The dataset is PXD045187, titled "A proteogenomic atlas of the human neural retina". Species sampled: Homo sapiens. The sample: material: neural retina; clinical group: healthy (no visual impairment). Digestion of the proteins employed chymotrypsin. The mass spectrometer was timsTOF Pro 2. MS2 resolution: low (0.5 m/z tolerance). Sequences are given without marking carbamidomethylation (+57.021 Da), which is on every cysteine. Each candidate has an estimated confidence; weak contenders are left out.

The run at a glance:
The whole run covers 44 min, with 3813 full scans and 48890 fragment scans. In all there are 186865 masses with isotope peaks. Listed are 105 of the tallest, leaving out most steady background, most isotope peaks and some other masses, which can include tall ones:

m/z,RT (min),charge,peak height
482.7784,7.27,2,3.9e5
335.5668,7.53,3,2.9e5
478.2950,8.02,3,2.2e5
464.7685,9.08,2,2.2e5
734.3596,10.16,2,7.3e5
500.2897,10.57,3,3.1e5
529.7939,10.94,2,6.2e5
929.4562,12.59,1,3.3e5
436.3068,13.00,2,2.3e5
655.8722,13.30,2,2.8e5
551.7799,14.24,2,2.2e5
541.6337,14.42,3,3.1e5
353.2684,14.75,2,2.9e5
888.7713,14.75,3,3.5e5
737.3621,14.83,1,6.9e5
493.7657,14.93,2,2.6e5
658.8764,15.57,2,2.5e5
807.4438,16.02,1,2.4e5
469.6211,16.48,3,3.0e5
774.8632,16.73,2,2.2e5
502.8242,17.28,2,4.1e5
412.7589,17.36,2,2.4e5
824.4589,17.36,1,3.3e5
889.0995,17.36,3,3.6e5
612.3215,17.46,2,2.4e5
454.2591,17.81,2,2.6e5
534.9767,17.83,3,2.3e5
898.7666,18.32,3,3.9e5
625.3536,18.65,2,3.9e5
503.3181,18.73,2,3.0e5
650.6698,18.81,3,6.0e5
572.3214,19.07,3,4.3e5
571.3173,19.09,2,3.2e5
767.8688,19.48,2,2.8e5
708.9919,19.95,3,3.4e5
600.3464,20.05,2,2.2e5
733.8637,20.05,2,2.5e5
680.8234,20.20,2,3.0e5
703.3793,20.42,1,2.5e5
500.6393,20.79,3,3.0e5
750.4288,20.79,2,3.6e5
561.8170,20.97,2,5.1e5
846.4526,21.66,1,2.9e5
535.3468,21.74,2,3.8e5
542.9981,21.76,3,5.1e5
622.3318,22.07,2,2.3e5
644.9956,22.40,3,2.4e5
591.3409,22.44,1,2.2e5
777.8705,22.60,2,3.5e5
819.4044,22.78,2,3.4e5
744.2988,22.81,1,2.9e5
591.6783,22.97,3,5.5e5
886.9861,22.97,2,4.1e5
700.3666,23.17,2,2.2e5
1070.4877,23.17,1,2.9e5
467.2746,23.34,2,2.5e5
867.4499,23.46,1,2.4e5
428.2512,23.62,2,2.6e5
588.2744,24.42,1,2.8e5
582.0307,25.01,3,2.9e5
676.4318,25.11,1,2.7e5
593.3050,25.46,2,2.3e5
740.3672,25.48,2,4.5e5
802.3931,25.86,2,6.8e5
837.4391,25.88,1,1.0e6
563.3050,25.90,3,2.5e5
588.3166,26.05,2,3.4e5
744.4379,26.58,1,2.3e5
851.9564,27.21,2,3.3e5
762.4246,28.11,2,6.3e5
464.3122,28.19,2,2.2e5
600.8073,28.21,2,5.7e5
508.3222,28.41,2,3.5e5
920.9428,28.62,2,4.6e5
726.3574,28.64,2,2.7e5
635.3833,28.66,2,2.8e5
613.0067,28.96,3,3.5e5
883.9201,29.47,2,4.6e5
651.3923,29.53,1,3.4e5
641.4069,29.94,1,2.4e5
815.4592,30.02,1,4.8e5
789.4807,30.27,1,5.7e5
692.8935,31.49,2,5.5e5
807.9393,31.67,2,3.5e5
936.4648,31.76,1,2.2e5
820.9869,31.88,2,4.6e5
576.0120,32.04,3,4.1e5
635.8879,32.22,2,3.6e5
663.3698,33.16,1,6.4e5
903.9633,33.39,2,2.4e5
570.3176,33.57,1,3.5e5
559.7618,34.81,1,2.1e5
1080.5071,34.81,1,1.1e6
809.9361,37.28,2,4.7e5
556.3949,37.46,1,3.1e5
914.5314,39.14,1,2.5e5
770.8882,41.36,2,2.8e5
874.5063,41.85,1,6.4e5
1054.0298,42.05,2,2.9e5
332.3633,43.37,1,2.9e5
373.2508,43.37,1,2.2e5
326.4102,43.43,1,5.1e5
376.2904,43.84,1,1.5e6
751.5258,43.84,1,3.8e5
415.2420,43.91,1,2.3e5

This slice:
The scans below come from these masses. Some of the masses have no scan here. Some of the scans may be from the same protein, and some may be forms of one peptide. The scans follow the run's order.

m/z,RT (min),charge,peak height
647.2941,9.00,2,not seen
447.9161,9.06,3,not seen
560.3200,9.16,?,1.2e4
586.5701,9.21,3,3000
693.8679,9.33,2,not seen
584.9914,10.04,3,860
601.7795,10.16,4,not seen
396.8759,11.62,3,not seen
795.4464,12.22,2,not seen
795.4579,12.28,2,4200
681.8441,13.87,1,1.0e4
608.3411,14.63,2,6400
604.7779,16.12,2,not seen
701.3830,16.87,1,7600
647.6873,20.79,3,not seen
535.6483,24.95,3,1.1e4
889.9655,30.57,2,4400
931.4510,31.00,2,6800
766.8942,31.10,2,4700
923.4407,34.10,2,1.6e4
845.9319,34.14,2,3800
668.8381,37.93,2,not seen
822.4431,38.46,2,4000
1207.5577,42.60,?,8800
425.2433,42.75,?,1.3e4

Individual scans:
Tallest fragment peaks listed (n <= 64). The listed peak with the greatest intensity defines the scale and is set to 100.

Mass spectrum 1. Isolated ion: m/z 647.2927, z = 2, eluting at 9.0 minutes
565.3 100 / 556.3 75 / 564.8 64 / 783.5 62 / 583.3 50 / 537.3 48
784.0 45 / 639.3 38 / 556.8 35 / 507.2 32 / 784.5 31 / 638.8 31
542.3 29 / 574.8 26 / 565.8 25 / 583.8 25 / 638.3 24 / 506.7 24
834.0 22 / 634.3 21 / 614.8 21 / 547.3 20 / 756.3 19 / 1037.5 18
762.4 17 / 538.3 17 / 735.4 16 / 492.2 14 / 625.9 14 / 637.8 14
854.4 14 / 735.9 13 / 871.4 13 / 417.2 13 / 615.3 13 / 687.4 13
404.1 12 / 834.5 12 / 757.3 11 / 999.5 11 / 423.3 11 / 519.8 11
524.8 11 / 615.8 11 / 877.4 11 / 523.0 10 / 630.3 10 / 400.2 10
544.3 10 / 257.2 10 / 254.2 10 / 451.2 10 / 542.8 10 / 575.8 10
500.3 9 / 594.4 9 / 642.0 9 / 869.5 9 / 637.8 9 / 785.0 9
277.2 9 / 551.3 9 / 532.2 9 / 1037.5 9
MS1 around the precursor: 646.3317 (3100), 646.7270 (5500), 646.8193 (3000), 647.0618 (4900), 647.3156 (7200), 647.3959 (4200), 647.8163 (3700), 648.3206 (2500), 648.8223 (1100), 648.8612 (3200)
Labelled peaks: b3+ 257.2; y2-H2O+ 277.2; b4-NH3+ 400.2; b4+ 417.2; y3+ 423.3; b5+ 532.2; y4+ 537.3; y4+ M+1 538.3; b10++ 564.8; y9++ 583.3; y5+ 634.3; precursor-H2O++ 638.3; y6+ 762.4; b8-NH3+ 854.4; b8+ 871.4; y7+ 877.4; b9+ 999.5; y8+ 1037.5
Candidate: GAQCDKPNKEF (0.90)

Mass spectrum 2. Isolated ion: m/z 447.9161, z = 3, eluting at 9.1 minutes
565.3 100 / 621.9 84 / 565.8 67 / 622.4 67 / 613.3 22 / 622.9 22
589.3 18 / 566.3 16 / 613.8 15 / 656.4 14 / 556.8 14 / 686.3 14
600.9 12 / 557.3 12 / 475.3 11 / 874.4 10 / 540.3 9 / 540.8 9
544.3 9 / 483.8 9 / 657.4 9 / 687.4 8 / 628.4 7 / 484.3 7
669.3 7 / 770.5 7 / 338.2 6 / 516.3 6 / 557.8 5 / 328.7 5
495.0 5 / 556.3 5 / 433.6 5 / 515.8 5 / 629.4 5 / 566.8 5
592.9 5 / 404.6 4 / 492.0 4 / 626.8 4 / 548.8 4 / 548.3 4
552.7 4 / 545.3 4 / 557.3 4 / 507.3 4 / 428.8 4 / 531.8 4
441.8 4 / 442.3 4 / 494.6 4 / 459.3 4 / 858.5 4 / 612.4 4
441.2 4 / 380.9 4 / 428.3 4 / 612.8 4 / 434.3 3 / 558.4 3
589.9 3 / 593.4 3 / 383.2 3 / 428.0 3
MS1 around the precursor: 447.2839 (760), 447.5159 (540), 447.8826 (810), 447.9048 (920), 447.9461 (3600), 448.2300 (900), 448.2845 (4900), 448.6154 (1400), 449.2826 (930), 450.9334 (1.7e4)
Labelled peaks: b6++ 328.7; y2+ 338.2; b8++ 434.3; y3+ 475.3; y8++ 515.8; y9++ 565.3; y4+ 589.3; y10++ 621.9; b6+ 656.4; y5+ 686.3; y7+ 874.4
Candidate: VIVRTSPNHRY (0.99)

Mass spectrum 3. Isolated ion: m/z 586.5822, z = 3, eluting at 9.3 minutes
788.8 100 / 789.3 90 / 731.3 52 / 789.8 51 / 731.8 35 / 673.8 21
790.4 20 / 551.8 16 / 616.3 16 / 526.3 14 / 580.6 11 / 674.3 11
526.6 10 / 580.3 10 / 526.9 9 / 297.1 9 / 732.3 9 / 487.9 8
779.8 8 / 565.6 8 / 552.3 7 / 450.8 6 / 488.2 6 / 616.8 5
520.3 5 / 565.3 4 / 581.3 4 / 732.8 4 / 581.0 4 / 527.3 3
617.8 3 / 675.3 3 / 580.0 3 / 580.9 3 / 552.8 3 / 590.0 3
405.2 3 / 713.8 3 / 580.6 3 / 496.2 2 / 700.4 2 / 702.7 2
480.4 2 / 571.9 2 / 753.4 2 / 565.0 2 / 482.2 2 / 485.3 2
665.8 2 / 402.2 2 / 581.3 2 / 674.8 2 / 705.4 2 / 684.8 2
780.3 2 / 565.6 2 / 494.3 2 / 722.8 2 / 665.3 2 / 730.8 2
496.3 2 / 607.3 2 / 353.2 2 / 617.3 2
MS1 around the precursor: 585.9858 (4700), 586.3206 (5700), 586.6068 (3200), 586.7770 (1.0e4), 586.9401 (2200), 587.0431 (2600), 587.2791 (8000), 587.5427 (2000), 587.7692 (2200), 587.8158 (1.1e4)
Labelled peaks: y2+ 297.1; b13+++ 526.3; b9++ 551.8; precursor-H2O+++ 580.6; b10++ 616.3; b11++ 673.8; b12++ 731.3; b13-H2O++ 779.8; b13++ 788.8
Candidate: NRRKVMDSDEDDDY (0.99)

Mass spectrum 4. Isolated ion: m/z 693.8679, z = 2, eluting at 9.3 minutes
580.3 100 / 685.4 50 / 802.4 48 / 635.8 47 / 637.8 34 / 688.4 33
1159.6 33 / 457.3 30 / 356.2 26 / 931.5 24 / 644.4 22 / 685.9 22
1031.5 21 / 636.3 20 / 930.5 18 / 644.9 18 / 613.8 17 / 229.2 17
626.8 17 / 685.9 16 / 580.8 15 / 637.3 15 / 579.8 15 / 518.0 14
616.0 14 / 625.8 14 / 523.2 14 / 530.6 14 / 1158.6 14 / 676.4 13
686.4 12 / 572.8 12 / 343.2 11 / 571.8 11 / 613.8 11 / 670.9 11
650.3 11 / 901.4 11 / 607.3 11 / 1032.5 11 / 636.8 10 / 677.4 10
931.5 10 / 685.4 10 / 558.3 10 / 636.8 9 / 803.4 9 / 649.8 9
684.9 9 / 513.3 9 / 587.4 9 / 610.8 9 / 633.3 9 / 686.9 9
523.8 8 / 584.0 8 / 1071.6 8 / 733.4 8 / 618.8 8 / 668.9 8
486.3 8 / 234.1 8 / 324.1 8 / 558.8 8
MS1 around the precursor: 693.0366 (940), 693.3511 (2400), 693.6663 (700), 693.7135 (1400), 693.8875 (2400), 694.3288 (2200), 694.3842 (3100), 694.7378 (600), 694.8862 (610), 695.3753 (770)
Labelled peaks: y2+ 229.2; b3+ 356.2; b4+ 457.3; y4+ 486.3; y10++ 580.3; y11++ 644.4; precursor-H2O++ 684.9; y6+ 688.4; y7+ 802.4; y7+ M+1 803.4; b8+ 901.4; y8+ 930.5; y9+ 1031.5; y9+ M+1 1032.5; b10+ 1158.6; y10+ 1159.6
Candidate: VQQTKNSDRTPL (0.99)

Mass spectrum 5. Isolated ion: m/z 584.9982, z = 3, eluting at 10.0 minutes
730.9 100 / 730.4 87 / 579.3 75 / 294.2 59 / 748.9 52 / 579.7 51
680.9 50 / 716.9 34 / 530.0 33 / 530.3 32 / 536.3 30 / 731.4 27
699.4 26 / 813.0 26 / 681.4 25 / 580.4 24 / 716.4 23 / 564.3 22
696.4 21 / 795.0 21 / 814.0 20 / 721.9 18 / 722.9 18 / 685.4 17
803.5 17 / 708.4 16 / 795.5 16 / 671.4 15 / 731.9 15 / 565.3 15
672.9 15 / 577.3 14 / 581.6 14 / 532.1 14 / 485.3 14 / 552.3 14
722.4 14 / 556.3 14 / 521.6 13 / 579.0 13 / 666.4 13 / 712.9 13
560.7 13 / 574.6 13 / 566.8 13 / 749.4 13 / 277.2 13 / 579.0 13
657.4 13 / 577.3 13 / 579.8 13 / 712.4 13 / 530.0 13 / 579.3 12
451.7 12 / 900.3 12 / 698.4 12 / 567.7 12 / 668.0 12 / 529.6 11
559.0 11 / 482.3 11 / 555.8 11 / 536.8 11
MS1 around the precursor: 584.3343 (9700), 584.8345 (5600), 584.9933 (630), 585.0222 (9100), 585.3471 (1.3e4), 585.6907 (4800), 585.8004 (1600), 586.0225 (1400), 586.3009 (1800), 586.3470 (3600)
Labelled peaks: y2+ 294.2; b9++ 529.6; b14+++ 530.3; precursor-H2O+++ 579.3; b12++ 680.9; y6+ 696.4; b6+ or y12++ 699.4; b13++ 730.4; y13++ 748.9; y14++ 813.0
Candidate: KKVSQQTEKTTTVKF (0.99)

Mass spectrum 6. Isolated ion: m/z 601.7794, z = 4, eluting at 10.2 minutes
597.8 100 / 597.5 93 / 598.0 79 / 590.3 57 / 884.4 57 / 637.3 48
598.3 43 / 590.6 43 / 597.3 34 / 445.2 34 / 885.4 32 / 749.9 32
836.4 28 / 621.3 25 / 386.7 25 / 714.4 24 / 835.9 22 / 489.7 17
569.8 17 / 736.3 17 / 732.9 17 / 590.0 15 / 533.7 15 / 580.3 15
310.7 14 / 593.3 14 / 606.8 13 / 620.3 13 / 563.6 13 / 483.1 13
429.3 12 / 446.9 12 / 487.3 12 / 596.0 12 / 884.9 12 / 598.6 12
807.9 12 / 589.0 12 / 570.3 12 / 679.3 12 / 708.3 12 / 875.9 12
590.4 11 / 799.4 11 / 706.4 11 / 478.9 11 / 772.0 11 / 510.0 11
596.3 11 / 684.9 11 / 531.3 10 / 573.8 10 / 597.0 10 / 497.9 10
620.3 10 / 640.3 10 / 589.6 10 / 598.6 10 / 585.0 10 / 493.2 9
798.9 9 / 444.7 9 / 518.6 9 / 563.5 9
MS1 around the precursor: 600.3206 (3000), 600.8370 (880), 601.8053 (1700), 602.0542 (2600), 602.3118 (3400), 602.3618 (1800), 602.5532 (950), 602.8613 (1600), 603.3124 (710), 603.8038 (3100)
Labelled peaks: b12++ 589.0; y16+++ 590.3; precursor-H2O++++ 597.5; b6-NH3+ 620.3; b6+ 637.3; y12++ 714.4; y13++ 749.9; y15++ 835.9; y16++ 884.4
Candidate: QAKHGDPGDAAQQEAKHREAEM (0.90)

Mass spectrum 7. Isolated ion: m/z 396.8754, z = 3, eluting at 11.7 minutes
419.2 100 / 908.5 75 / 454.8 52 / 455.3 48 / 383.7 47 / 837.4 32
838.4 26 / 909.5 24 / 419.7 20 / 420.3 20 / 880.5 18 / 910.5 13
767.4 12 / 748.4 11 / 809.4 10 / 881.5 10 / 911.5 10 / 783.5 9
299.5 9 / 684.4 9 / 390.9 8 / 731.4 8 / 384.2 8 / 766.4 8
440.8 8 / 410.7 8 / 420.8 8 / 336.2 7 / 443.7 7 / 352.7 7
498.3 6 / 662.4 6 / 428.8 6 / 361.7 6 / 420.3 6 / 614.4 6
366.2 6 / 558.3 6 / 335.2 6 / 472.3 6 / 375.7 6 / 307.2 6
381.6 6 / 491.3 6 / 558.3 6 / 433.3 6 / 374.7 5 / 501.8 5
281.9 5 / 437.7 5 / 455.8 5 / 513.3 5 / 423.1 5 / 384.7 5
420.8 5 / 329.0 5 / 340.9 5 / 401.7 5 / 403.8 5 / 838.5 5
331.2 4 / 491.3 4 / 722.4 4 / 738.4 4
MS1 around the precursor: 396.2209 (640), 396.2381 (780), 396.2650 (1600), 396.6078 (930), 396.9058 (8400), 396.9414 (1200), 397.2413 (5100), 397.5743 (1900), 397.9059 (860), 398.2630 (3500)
Labelled peaks: b8++ 383.7; precursor-H2O+++ 390.9; b9++ 419.2; y4+ 423.1; b8-H2O+ 748.4; b8+ 766.4; b9+ 837.4; b10+ 908.5; b10+ M+1 909.5
Candidate: SHGRVGATAAVY (0.85)

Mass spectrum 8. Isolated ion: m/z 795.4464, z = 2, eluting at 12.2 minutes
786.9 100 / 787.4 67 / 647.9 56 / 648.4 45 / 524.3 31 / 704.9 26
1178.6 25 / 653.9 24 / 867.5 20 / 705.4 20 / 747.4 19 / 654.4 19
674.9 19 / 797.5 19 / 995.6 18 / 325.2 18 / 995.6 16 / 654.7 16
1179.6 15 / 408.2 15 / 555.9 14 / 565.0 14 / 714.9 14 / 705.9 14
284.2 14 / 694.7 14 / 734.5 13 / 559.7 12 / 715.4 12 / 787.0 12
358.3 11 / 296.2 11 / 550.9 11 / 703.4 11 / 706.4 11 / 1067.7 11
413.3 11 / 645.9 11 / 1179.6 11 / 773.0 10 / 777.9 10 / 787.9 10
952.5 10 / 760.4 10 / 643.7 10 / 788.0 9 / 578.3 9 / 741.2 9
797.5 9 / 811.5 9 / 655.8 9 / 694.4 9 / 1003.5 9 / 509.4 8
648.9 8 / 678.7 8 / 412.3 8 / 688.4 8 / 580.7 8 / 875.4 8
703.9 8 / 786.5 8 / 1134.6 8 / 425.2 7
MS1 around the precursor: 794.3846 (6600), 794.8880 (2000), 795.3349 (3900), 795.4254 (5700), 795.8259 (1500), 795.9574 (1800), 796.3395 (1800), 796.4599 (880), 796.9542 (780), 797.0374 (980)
Labelled peaks: b3+ 284.2; y2+ 296.2; b4+ 412.3; y3+ 425.2; b5+ 509.4; y4+ 524.3; y5-NH3+ 578.3; y10-H2O++ 580.7; b12++ 647.9; y11++ 653.9; y12++ 703.4; precursor-H2O++ 786.5; b8+ 867.5; y8+ 952.5; b9+ 995.6; y10+ 1178.6; y10+ M+1 1179.6
Candidate: ALVKPEKTKAVENY (0.99)

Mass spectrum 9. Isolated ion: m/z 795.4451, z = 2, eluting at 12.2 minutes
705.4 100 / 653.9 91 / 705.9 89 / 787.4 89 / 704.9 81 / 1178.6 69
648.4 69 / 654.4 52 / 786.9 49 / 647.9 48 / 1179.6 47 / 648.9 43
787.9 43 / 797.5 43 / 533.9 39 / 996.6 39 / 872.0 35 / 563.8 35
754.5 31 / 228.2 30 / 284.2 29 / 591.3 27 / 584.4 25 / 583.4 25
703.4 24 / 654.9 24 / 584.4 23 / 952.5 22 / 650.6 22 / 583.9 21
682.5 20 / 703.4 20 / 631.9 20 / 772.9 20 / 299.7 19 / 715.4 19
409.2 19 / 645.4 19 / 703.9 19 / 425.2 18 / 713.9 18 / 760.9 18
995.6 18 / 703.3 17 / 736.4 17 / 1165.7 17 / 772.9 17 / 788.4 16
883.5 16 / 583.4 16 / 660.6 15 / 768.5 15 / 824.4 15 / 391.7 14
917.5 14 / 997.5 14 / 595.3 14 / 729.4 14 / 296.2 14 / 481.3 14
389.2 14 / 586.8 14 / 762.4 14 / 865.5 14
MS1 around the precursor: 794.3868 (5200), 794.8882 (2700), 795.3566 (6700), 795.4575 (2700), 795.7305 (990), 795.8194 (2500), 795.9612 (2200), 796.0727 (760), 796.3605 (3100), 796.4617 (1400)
The same precursor as scan 8 and at about the same time. The peaks in common include scan 8's b9+, b12++, y2+, y3+, y8+, y10+, y11++ and y12++.
Labelled peaks: b3+ 284.2; y2+ 296.2; y3+ 425.2; a5+ 481.3; b10++ 533.9; y5+ 595.3; b12++ 647.9; y11++ 653.9; y12++ 703.4; b13++ 704.9; y7+ 824.4; y8+ 952.5; b9+ 995.6; b11+ 1165.7; y10+ 1178.6; y10+ M+1 1179.6
Candidate: ALVKPEKTKAVENY (0.99)

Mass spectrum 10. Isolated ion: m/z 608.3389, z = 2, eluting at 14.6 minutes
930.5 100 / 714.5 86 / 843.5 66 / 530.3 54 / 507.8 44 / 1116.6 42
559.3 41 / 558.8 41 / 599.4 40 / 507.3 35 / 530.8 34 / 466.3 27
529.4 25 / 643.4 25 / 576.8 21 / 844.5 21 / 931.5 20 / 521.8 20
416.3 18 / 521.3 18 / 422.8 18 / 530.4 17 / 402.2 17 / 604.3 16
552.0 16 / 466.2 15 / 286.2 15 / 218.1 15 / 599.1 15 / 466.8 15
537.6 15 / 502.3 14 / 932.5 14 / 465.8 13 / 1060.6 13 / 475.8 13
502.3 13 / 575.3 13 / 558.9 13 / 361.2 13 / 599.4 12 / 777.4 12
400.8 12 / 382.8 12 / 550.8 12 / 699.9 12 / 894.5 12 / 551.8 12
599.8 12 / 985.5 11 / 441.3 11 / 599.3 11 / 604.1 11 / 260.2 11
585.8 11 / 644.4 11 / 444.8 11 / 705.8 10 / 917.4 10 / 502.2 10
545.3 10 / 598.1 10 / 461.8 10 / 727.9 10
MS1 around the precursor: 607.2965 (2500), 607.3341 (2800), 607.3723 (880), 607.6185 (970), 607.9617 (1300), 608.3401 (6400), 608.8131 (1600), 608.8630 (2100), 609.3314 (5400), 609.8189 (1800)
Labelled peaks: y2+ 260.2; b3+ 286.2; y3+ 416.3; y8++ 465.8; b5+ 502.3; y4+ 529.4; y9++ 530.3; a6+ 545.3; y10++ 558.8; precursor-H2O++ 599.4; y5+ 643.4; y5+ M+1 644.4; y6+ 714.5; y7+ 843.5; y7+ M+1 844.5; y8+ 930.5; y8+ M+1 931.5; y10+ 1116.6
Candidate: VGESEANIRKL (0.99)

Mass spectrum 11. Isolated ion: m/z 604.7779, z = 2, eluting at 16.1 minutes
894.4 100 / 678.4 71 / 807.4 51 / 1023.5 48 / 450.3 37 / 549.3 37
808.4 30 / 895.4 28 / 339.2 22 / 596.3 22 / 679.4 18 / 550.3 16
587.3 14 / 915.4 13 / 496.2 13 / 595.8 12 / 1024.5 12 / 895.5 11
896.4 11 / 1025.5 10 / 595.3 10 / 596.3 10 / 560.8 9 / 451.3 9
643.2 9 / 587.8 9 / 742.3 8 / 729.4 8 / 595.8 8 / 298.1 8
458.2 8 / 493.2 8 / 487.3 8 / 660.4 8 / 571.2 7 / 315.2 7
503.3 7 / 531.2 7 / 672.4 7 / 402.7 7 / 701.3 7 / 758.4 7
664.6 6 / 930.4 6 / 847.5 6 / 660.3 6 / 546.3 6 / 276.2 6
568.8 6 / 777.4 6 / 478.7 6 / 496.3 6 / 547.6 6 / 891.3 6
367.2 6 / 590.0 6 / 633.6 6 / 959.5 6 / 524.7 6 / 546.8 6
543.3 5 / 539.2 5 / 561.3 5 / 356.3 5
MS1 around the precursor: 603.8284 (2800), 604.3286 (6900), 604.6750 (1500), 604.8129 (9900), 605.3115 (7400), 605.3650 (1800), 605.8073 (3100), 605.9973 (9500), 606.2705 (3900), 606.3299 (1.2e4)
Labelled peaks: y2-H2O+ 276.2; b3-NH3+ 298.1; b3+ 315.2; y3+ 450.3; y3+ M+1 451.3; b8++ 458.2; b5+ 531.2; y4+ 549.3; y4+ M+1 550.3; precursor-H2O++ 595.8; b6-NH3+ 643.2; b6+ 660.3; y5+ 678.4; y5+ M+1 679.4; b7-NH3+ 742.3; y6+ 807.4; y6+ M+1 808.4; y7+ 894.4; y7+ M+1 895.4; b8+ 915.4; y8+ 1023.5; y8+ M+1 1024.5
Candidate: ANESEEVRQF (0.99)

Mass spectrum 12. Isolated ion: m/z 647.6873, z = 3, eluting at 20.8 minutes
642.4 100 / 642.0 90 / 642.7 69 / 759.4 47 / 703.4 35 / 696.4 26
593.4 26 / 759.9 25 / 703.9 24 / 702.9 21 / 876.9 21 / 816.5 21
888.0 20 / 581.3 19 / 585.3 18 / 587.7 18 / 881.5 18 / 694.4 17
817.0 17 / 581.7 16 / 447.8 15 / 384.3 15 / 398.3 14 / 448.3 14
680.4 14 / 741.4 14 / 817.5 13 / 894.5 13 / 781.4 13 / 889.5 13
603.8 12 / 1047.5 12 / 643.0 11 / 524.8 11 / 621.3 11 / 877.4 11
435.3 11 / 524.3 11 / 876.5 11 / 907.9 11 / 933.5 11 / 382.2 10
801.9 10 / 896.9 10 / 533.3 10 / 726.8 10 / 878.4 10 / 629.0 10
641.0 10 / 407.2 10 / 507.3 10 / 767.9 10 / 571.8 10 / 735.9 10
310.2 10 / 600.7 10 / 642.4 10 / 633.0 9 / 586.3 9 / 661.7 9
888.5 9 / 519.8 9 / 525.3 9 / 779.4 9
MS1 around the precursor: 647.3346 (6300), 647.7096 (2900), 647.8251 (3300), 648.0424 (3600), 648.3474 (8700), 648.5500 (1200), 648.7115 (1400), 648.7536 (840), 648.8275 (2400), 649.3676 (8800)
Labelled peaks: y2+ 310.2; b7++ 398.3; b8++ 447.8; y9++ or b10-H2O++ 524.3; b10++ 533.3; precursor-H2O+++ 642.0; b6+ 696.4; b13++ 702.9; y13++ 735.9; b14++ 759.4; y6+ 779.4; b15++ 816.5; y7+ 876.5; b8+ 894.5; y8+ 933.5; y9+ 1047.5
Candidate: NAREPKVVNGPEILNKY (0.99)

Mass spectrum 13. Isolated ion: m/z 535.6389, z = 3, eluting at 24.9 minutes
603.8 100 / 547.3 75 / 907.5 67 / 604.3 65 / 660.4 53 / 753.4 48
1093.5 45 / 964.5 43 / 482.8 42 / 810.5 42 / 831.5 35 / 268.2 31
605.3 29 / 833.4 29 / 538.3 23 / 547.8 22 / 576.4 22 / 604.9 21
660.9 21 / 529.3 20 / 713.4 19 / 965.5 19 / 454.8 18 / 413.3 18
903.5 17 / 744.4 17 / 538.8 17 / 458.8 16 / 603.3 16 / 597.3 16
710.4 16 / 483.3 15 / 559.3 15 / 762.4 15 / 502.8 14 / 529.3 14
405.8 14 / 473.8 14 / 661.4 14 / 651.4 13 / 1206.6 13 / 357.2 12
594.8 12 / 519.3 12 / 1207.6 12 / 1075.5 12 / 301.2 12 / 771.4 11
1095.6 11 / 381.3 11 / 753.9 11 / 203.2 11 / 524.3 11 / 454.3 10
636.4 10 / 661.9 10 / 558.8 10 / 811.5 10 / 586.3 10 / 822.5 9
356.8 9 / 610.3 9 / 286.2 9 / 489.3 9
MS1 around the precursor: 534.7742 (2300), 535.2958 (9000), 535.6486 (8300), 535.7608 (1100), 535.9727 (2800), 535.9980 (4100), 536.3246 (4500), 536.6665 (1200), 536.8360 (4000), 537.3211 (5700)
Labelled peaks: y2+ 203.2; b3-H2O+ 268.2; b3+ 286.2; y7++ 357.2; b4-H2O+ 381.3; y8++ 405.8; y9++ 454.3; y14+++ or y10-H2O++ 473.8; y10++ 482.8; y5+ 489.3; y11++ 547.3; b11++ 558.8; y6+ 576.4; y12++ 603.8; b13++ or y13-H2O++ 651.4; y13++ 660.4; y7+ 713.4; y15++ 753.4; y8+ 810.5; y8+ M+1 811.5; y9+ 907.5; y10+ 964.5; y10+ M+1 965.5; y11-H2O+ 1075.5; y11+ 1093.5; y12+ 1206.6; y12+ M+1 1207.6
Candidate: VSVLLEGPPHSGKTAL (0.99)

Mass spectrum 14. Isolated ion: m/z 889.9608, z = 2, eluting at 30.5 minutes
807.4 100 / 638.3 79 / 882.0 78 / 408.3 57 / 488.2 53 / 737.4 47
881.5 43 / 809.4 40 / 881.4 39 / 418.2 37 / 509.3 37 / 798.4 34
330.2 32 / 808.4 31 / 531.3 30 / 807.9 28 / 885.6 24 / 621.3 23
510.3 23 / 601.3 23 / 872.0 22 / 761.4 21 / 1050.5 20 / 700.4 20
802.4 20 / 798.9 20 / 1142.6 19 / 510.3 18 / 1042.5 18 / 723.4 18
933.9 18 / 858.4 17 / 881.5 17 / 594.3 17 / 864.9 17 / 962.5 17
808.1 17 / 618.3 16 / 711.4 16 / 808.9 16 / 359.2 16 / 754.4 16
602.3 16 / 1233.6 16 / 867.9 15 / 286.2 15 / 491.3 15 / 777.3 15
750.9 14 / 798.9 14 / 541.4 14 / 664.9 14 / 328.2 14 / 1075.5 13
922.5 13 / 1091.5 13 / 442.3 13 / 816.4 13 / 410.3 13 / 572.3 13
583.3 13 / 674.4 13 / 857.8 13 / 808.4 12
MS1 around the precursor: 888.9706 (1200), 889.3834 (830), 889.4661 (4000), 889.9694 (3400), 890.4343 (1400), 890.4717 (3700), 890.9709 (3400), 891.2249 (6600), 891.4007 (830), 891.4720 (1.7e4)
Labelled peaks: y3+ 408.3; b5+ 488.2; y4-H2O+ 491.3; y4+ 509.3; b6-H2O+ 583.3; b6+ 601.3; y5-NH3+ 621.3; y5+ 638.3; b7-H2O+ 711.4; y6+ 737.4; b15++ 807.4; y7+ 808.4; b8+ 858.4; precursor-H2O++ 881.4; b10+ 1042.5; y9+ 1050.5
Candidate: SADVDIKELAVETKNF (0.99)

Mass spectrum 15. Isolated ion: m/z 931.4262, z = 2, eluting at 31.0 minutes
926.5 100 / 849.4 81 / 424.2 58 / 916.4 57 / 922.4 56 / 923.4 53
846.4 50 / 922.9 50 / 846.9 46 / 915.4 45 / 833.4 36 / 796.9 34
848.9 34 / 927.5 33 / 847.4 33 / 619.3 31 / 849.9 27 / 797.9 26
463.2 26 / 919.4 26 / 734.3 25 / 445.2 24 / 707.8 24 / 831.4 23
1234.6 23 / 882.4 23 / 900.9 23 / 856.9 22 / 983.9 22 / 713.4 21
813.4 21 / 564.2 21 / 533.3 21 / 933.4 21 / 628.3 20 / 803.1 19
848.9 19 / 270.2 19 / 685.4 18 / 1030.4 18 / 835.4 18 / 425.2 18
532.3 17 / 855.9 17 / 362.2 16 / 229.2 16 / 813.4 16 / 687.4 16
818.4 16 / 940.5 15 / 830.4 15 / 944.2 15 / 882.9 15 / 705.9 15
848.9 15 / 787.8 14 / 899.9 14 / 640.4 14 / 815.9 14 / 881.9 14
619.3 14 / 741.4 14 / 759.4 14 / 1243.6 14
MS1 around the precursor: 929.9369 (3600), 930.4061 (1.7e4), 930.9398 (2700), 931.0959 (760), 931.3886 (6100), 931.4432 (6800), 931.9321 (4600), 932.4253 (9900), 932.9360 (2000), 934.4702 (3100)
Labelled peaks: b3+ 270.2; y3+ 424.2; y3+ M+1 425.2; b5+ 532.3; b6+ 619.3; y5+ 628.3; b7+ 734.3; y6+ 741.4; y14++ 796.9; b8+ 835.4; y15++ 846.4; b16++ 848.9; y16++ 881.9; precursor-H2O++ 922.4; y8+ 926.5; y8+ M+1 927.5; b12+ 1234.6; y11+ 1243.6
Candidate: VAVM(+15.99)DSDTTGKLGFEEF (0.99)

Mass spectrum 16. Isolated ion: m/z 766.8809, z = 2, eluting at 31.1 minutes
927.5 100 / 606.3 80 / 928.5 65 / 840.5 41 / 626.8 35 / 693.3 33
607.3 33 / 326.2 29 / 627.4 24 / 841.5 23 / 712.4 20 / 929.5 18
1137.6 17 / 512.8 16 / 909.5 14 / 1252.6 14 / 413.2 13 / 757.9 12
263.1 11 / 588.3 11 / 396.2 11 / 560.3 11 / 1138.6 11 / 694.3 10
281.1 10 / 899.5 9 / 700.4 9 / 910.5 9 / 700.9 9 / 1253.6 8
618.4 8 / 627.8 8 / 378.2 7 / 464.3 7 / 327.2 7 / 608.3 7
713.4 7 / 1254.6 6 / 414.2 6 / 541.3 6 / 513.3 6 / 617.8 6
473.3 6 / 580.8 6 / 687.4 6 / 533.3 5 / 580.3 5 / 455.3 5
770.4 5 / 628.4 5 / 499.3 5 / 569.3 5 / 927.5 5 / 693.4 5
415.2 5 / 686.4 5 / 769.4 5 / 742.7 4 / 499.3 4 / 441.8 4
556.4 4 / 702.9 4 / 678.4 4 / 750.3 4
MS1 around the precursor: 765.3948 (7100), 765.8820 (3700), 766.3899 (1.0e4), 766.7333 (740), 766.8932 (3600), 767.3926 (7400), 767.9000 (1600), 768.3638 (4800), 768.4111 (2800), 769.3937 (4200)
Labelled peaks: y2-H2O+ 263.1; y2+ 281.1; y3-H2O+ 378.2; y3+ 396.2; b9++ 464.3; b10++ 512.8; b11++ 569.3; y5-H2O+ 588.3; y5+ 606.3; y5+ M+1 607.3; b12++ 626.8; y6+ 693.3; b13++ 700.4; b6+ 712.4; b6+ M+1 713.4; precursor-H2O++ 757.9; b7+ 769.4; b8+ 840.5; b8+ M+1 841.5; a9+ 899.5; b9-H2O+ 909.5; b9+ 927.5; b11+ 1137.6; b11+ M+1 1138.6; b12+ 1252.6; b12+ M+1 1253.6
Candidate: ALLREEGASPLDFD (0.99)

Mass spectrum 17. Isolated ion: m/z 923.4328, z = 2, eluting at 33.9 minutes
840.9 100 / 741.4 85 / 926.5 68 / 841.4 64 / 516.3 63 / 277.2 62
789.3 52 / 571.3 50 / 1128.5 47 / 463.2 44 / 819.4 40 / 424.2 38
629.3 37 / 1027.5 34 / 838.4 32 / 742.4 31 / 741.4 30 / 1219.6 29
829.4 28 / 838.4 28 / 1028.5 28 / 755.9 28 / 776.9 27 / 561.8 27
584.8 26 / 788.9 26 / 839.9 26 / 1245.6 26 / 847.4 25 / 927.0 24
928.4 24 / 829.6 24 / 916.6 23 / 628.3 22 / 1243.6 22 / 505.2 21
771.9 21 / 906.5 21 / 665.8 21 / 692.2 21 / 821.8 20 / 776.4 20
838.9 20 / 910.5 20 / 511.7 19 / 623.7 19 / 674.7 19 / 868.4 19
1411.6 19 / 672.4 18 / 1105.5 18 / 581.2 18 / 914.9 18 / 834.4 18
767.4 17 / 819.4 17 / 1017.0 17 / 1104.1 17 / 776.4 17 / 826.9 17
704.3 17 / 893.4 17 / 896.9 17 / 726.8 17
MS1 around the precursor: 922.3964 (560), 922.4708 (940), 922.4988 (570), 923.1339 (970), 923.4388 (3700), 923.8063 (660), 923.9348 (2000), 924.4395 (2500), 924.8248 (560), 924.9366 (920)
Compared with scan 15, the neutral mass is about 15.99 Da lighter. Shared peaks include that scan's y3+, y5+, y6+, y8+ and y11+. Moved by the same mass, divided by the ion's charge: scan 15's b5+ to 516.3, b8+ to 819.4, b16++ to 840.9, y14++ to 788.9, y15++ to 838.4.
Labelled peaks: y3+ 424.2; b5+ 516.3; y4+ 571.3; y5+ 628.3; y12++ 665.8; y6+ 741.4; b15++ 776.4; y14++ 788.9; b8+ 819.4; y15++ 838.4; b16++ 840.9; y8+ 926.5; y9+ 1027.5; y9+ M+1 1028.5; b11+ 1105.5; y10+ 1128.5; y11+ 1243.6
Candidate: VAVMDSDTTGKLGFEEF (0.99)

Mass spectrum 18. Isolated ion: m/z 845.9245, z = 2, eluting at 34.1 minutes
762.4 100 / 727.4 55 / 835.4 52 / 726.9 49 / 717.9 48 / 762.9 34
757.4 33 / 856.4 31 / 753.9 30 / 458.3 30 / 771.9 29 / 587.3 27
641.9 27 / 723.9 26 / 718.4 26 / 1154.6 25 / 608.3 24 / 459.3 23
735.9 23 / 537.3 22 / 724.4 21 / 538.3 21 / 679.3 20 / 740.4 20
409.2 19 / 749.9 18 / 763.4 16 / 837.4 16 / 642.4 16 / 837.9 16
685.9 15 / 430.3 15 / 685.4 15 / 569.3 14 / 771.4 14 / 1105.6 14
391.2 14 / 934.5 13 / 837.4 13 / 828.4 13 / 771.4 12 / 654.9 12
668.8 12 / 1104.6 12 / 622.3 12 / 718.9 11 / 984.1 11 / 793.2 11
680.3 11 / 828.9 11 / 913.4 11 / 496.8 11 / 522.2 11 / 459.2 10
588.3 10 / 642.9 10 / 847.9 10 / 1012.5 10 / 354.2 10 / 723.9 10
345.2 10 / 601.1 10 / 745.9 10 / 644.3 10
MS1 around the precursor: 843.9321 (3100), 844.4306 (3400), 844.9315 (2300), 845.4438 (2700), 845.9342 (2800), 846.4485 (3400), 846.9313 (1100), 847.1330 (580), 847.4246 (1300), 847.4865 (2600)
Labelled peaks: b4+ 345.2; y4-H2O+ 391.2; y4+ 409.2; a5+ 430.3; b5+ 458.3; b5+ M+1 459.2; y5+ 537.3; b6-H2O+ 569.3; b6+ 587.3; b6+ M+1 588.3; y6+ 608.3; b7+ 644.3; y7+ 679.3; y7+ M+1 680.3; b8+ 757.4; y8+ 835.4; b9+ 856.4; y9+ 934.5; b10+ 1012.5; y11+ 1104.6; b12+ 1154.6
Candidate: SGAELEGLVRAAQSTAM (0.99)

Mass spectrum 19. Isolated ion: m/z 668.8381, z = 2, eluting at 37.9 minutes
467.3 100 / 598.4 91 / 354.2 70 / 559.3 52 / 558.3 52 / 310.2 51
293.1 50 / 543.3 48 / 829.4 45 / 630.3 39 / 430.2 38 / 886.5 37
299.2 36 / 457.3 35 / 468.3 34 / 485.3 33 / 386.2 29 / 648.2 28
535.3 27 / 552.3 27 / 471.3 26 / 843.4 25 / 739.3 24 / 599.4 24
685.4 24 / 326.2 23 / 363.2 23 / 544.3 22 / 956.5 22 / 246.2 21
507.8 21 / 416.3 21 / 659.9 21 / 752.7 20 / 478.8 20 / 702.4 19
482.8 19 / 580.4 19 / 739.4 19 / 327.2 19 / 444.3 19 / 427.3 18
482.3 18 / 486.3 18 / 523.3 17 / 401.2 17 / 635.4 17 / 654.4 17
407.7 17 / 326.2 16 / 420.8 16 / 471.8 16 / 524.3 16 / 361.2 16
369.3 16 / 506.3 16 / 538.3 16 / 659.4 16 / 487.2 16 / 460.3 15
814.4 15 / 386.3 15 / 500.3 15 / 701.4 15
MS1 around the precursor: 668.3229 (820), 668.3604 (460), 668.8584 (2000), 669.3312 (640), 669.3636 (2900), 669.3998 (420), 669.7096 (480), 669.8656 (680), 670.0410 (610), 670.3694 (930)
Labelled peaks: y2-NH3+ 293.1; a4+ 299.2; y2+ 310.2; b4+ 327.2; y3-H2O+ 363.2; a5+ 386.2; a6+ 457.3; b6-H2O+ 467.3; b6-H2O+ M+1 468.3; b6+ 485.3; y5-NH3+ 506.3; y5+ 523.3; b7-H2O+ 580.4; b7+ 598.4; b7+ M+1 599.4; precursor-H2O++ 659.9; b8+ 685.4; y7+ 739.3; b9+ 814.4; b11+ 956.5
Candidate: GGVISAISEAAAQY (0.99)

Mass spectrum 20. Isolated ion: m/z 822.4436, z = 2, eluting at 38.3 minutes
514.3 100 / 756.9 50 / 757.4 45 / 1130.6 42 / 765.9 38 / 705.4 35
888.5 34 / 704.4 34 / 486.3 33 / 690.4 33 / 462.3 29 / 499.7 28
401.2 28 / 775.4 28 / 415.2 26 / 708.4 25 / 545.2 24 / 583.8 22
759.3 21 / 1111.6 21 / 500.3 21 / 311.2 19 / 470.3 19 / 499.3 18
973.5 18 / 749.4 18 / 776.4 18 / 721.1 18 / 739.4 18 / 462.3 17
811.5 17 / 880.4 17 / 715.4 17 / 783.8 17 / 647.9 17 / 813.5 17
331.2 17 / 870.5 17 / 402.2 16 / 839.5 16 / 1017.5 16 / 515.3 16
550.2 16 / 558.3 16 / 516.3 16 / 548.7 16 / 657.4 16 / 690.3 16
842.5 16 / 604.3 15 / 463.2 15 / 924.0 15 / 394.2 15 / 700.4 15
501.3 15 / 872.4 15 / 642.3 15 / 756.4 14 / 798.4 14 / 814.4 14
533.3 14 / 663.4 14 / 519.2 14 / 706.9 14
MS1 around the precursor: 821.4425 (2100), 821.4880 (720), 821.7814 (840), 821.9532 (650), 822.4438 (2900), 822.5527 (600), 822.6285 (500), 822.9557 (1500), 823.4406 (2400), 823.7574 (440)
Labelled peaks: b4+ 415.2; y4+ 462.3; a5+ 486.3; b5+ 514.3; y5+ 533.3; y7+ 704.4; y14++ 715.4; b7+ 756.4; b15++ or y15-H2O++ 756.9; y15++ 765.9; y8+ 775.4; y8+ M+1 776.4; precursor-H2O++ 813.5; y9-H2O+ 870.5; y9+ 888.5; y10+ 1017.5; b11+ 1111.6; y11+ 1130.6
Candidate: LTAEVLELAGNASKDL (0.99)

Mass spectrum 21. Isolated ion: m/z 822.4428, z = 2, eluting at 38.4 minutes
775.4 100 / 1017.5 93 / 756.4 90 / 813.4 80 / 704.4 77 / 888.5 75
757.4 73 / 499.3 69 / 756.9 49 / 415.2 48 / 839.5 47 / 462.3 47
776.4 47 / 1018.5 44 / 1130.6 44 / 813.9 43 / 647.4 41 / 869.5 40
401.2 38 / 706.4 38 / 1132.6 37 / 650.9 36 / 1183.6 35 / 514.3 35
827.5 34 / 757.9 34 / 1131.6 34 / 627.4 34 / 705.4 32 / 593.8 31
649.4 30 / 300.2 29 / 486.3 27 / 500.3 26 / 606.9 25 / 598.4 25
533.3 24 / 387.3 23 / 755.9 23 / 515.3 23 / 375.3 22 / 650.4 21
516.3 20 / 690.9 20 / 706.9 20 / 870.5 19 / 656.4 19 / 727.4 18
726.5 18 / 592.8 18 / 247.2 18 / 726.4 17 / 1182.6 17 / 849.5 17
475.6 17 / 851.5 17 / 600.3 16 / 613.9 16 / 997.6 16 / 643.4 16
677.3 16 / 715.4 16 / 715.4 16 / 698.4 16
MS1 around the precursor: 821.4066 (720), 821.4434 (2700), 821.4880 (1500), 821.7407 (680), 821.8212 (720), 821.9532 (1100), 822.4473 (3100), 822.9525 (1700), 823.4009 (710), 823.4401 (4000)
Same precursor as scan 20 and at about the same time. Recurring here: that scan's y4+, y5+, y7+, y8+, y9+, y10+, y11+ and y14++.
Labelled peaks: y2+ 247.2; y3+ 375.3; a4+ 387.3; b4+ 415.2; y4+ 462.3; a5+ 486.3; b5+ 514.3; y5+ 533.3; b6+ 627.4; y6+ 647.4; y7+ 704.4; y7+ M+1 705.4; y14++ 715.4; b7+ 756.4; y8+ 775.4; y8+ M+1 776.4; precursor-H2O++ 813.4; b8-H2O+ 851.5; b8+ 869.5; y9+ 888.5; b10+ 997.6; y10+ 1017.5; y10+ M+1 1018.5; y11+ 1130.6; y11+ M+1 1131.6; b12+ 1182.6
Candidate: LTAEVLELAGNASKDL (0.99)

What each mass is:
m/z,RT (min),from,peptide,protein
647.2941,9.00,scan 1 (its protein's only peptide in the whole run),GAQCDKPNKEF,NDUFA8 (rests on one peptide)
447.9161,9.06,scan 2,VIVRTSPNHRY,NSF
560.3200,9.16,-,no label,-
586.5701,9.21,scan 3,NRRKVMDSDEDDDY,PDCD5
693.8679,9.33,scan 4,VQQTKNSDRTPL,NSF
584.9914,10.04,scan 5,KKVSQQTEKTTTVKF,PDCD5
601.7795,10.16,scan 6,QAKHGDPGDAAQQEAKHREAEM,PDCD5
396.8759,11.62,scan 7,SHGRVGATAAVY,H2AZ1 (or a close relative)
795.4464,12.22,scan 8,ALVKPEKTKAVENY,PDCD5
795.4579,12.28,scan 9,ALVKPEKTKAVENY,PDCD5
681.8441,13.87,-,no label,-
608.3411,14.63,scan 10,VGESEANIRKL,NSF
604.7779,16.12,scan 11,ANESEEVRQF,CAPNS1
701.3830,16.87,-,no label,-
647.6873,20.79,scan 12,NAREPKVVNGPEILNKY,NSF
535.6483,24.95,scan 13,VSVLLEGPPHSGKTAL,NSF
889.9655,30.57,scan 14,SADVDIKELAVETKNF,NSF
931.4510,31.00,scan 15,VAVM(+15.99)DSDTTGKLGFEEF,CAPNS1
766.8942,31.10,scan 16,ALLREEGASPLDFD,NSF
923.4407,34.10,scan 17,VAVMDSDTTGKLGFEEF,CAPNS1
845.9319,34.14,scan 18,SGAELEGLVRAAQSTAM,NSF
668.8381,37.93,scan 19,GGVISAISEAAAQY,CAPNS1
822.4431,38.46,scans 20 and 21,LTAEVLELAGNASKDL,H2AZ1 (or a close relative)
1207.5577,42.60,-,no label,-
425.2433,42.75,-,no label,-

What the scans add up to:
- Scans 2, 4, 10, 12, 13, 14, 16 and 18: 8 peptides of Vesicle-fusing ATPase (NSF, P46459). These scans cover residues 35-45, 278-305, 421-453, 525-552 and 731-744 of its 744 residues.
- Scans 3, 5, 6, 8 and 9: 4 peptides of Programmed cell death protein 5 (PDCD5, O14737). These scans cover residues 18-39, 60-73 and 97-125 of its 125 residues.
- Scans 7, 20 and 21: 2 peptides of Histone H2A.Z (H2AZ1, P0C0S5). These scans cover residues 43-54 and 62-77 of its 128 residues. Each could also come from a close relative.
- Scans 11, 15, 17 and 19: 3 peptides of Calpain small subunit 1 (CAPNS1, P04632). These scans cover residues 63-76, 92-101 and 148-164 of its 268 residues.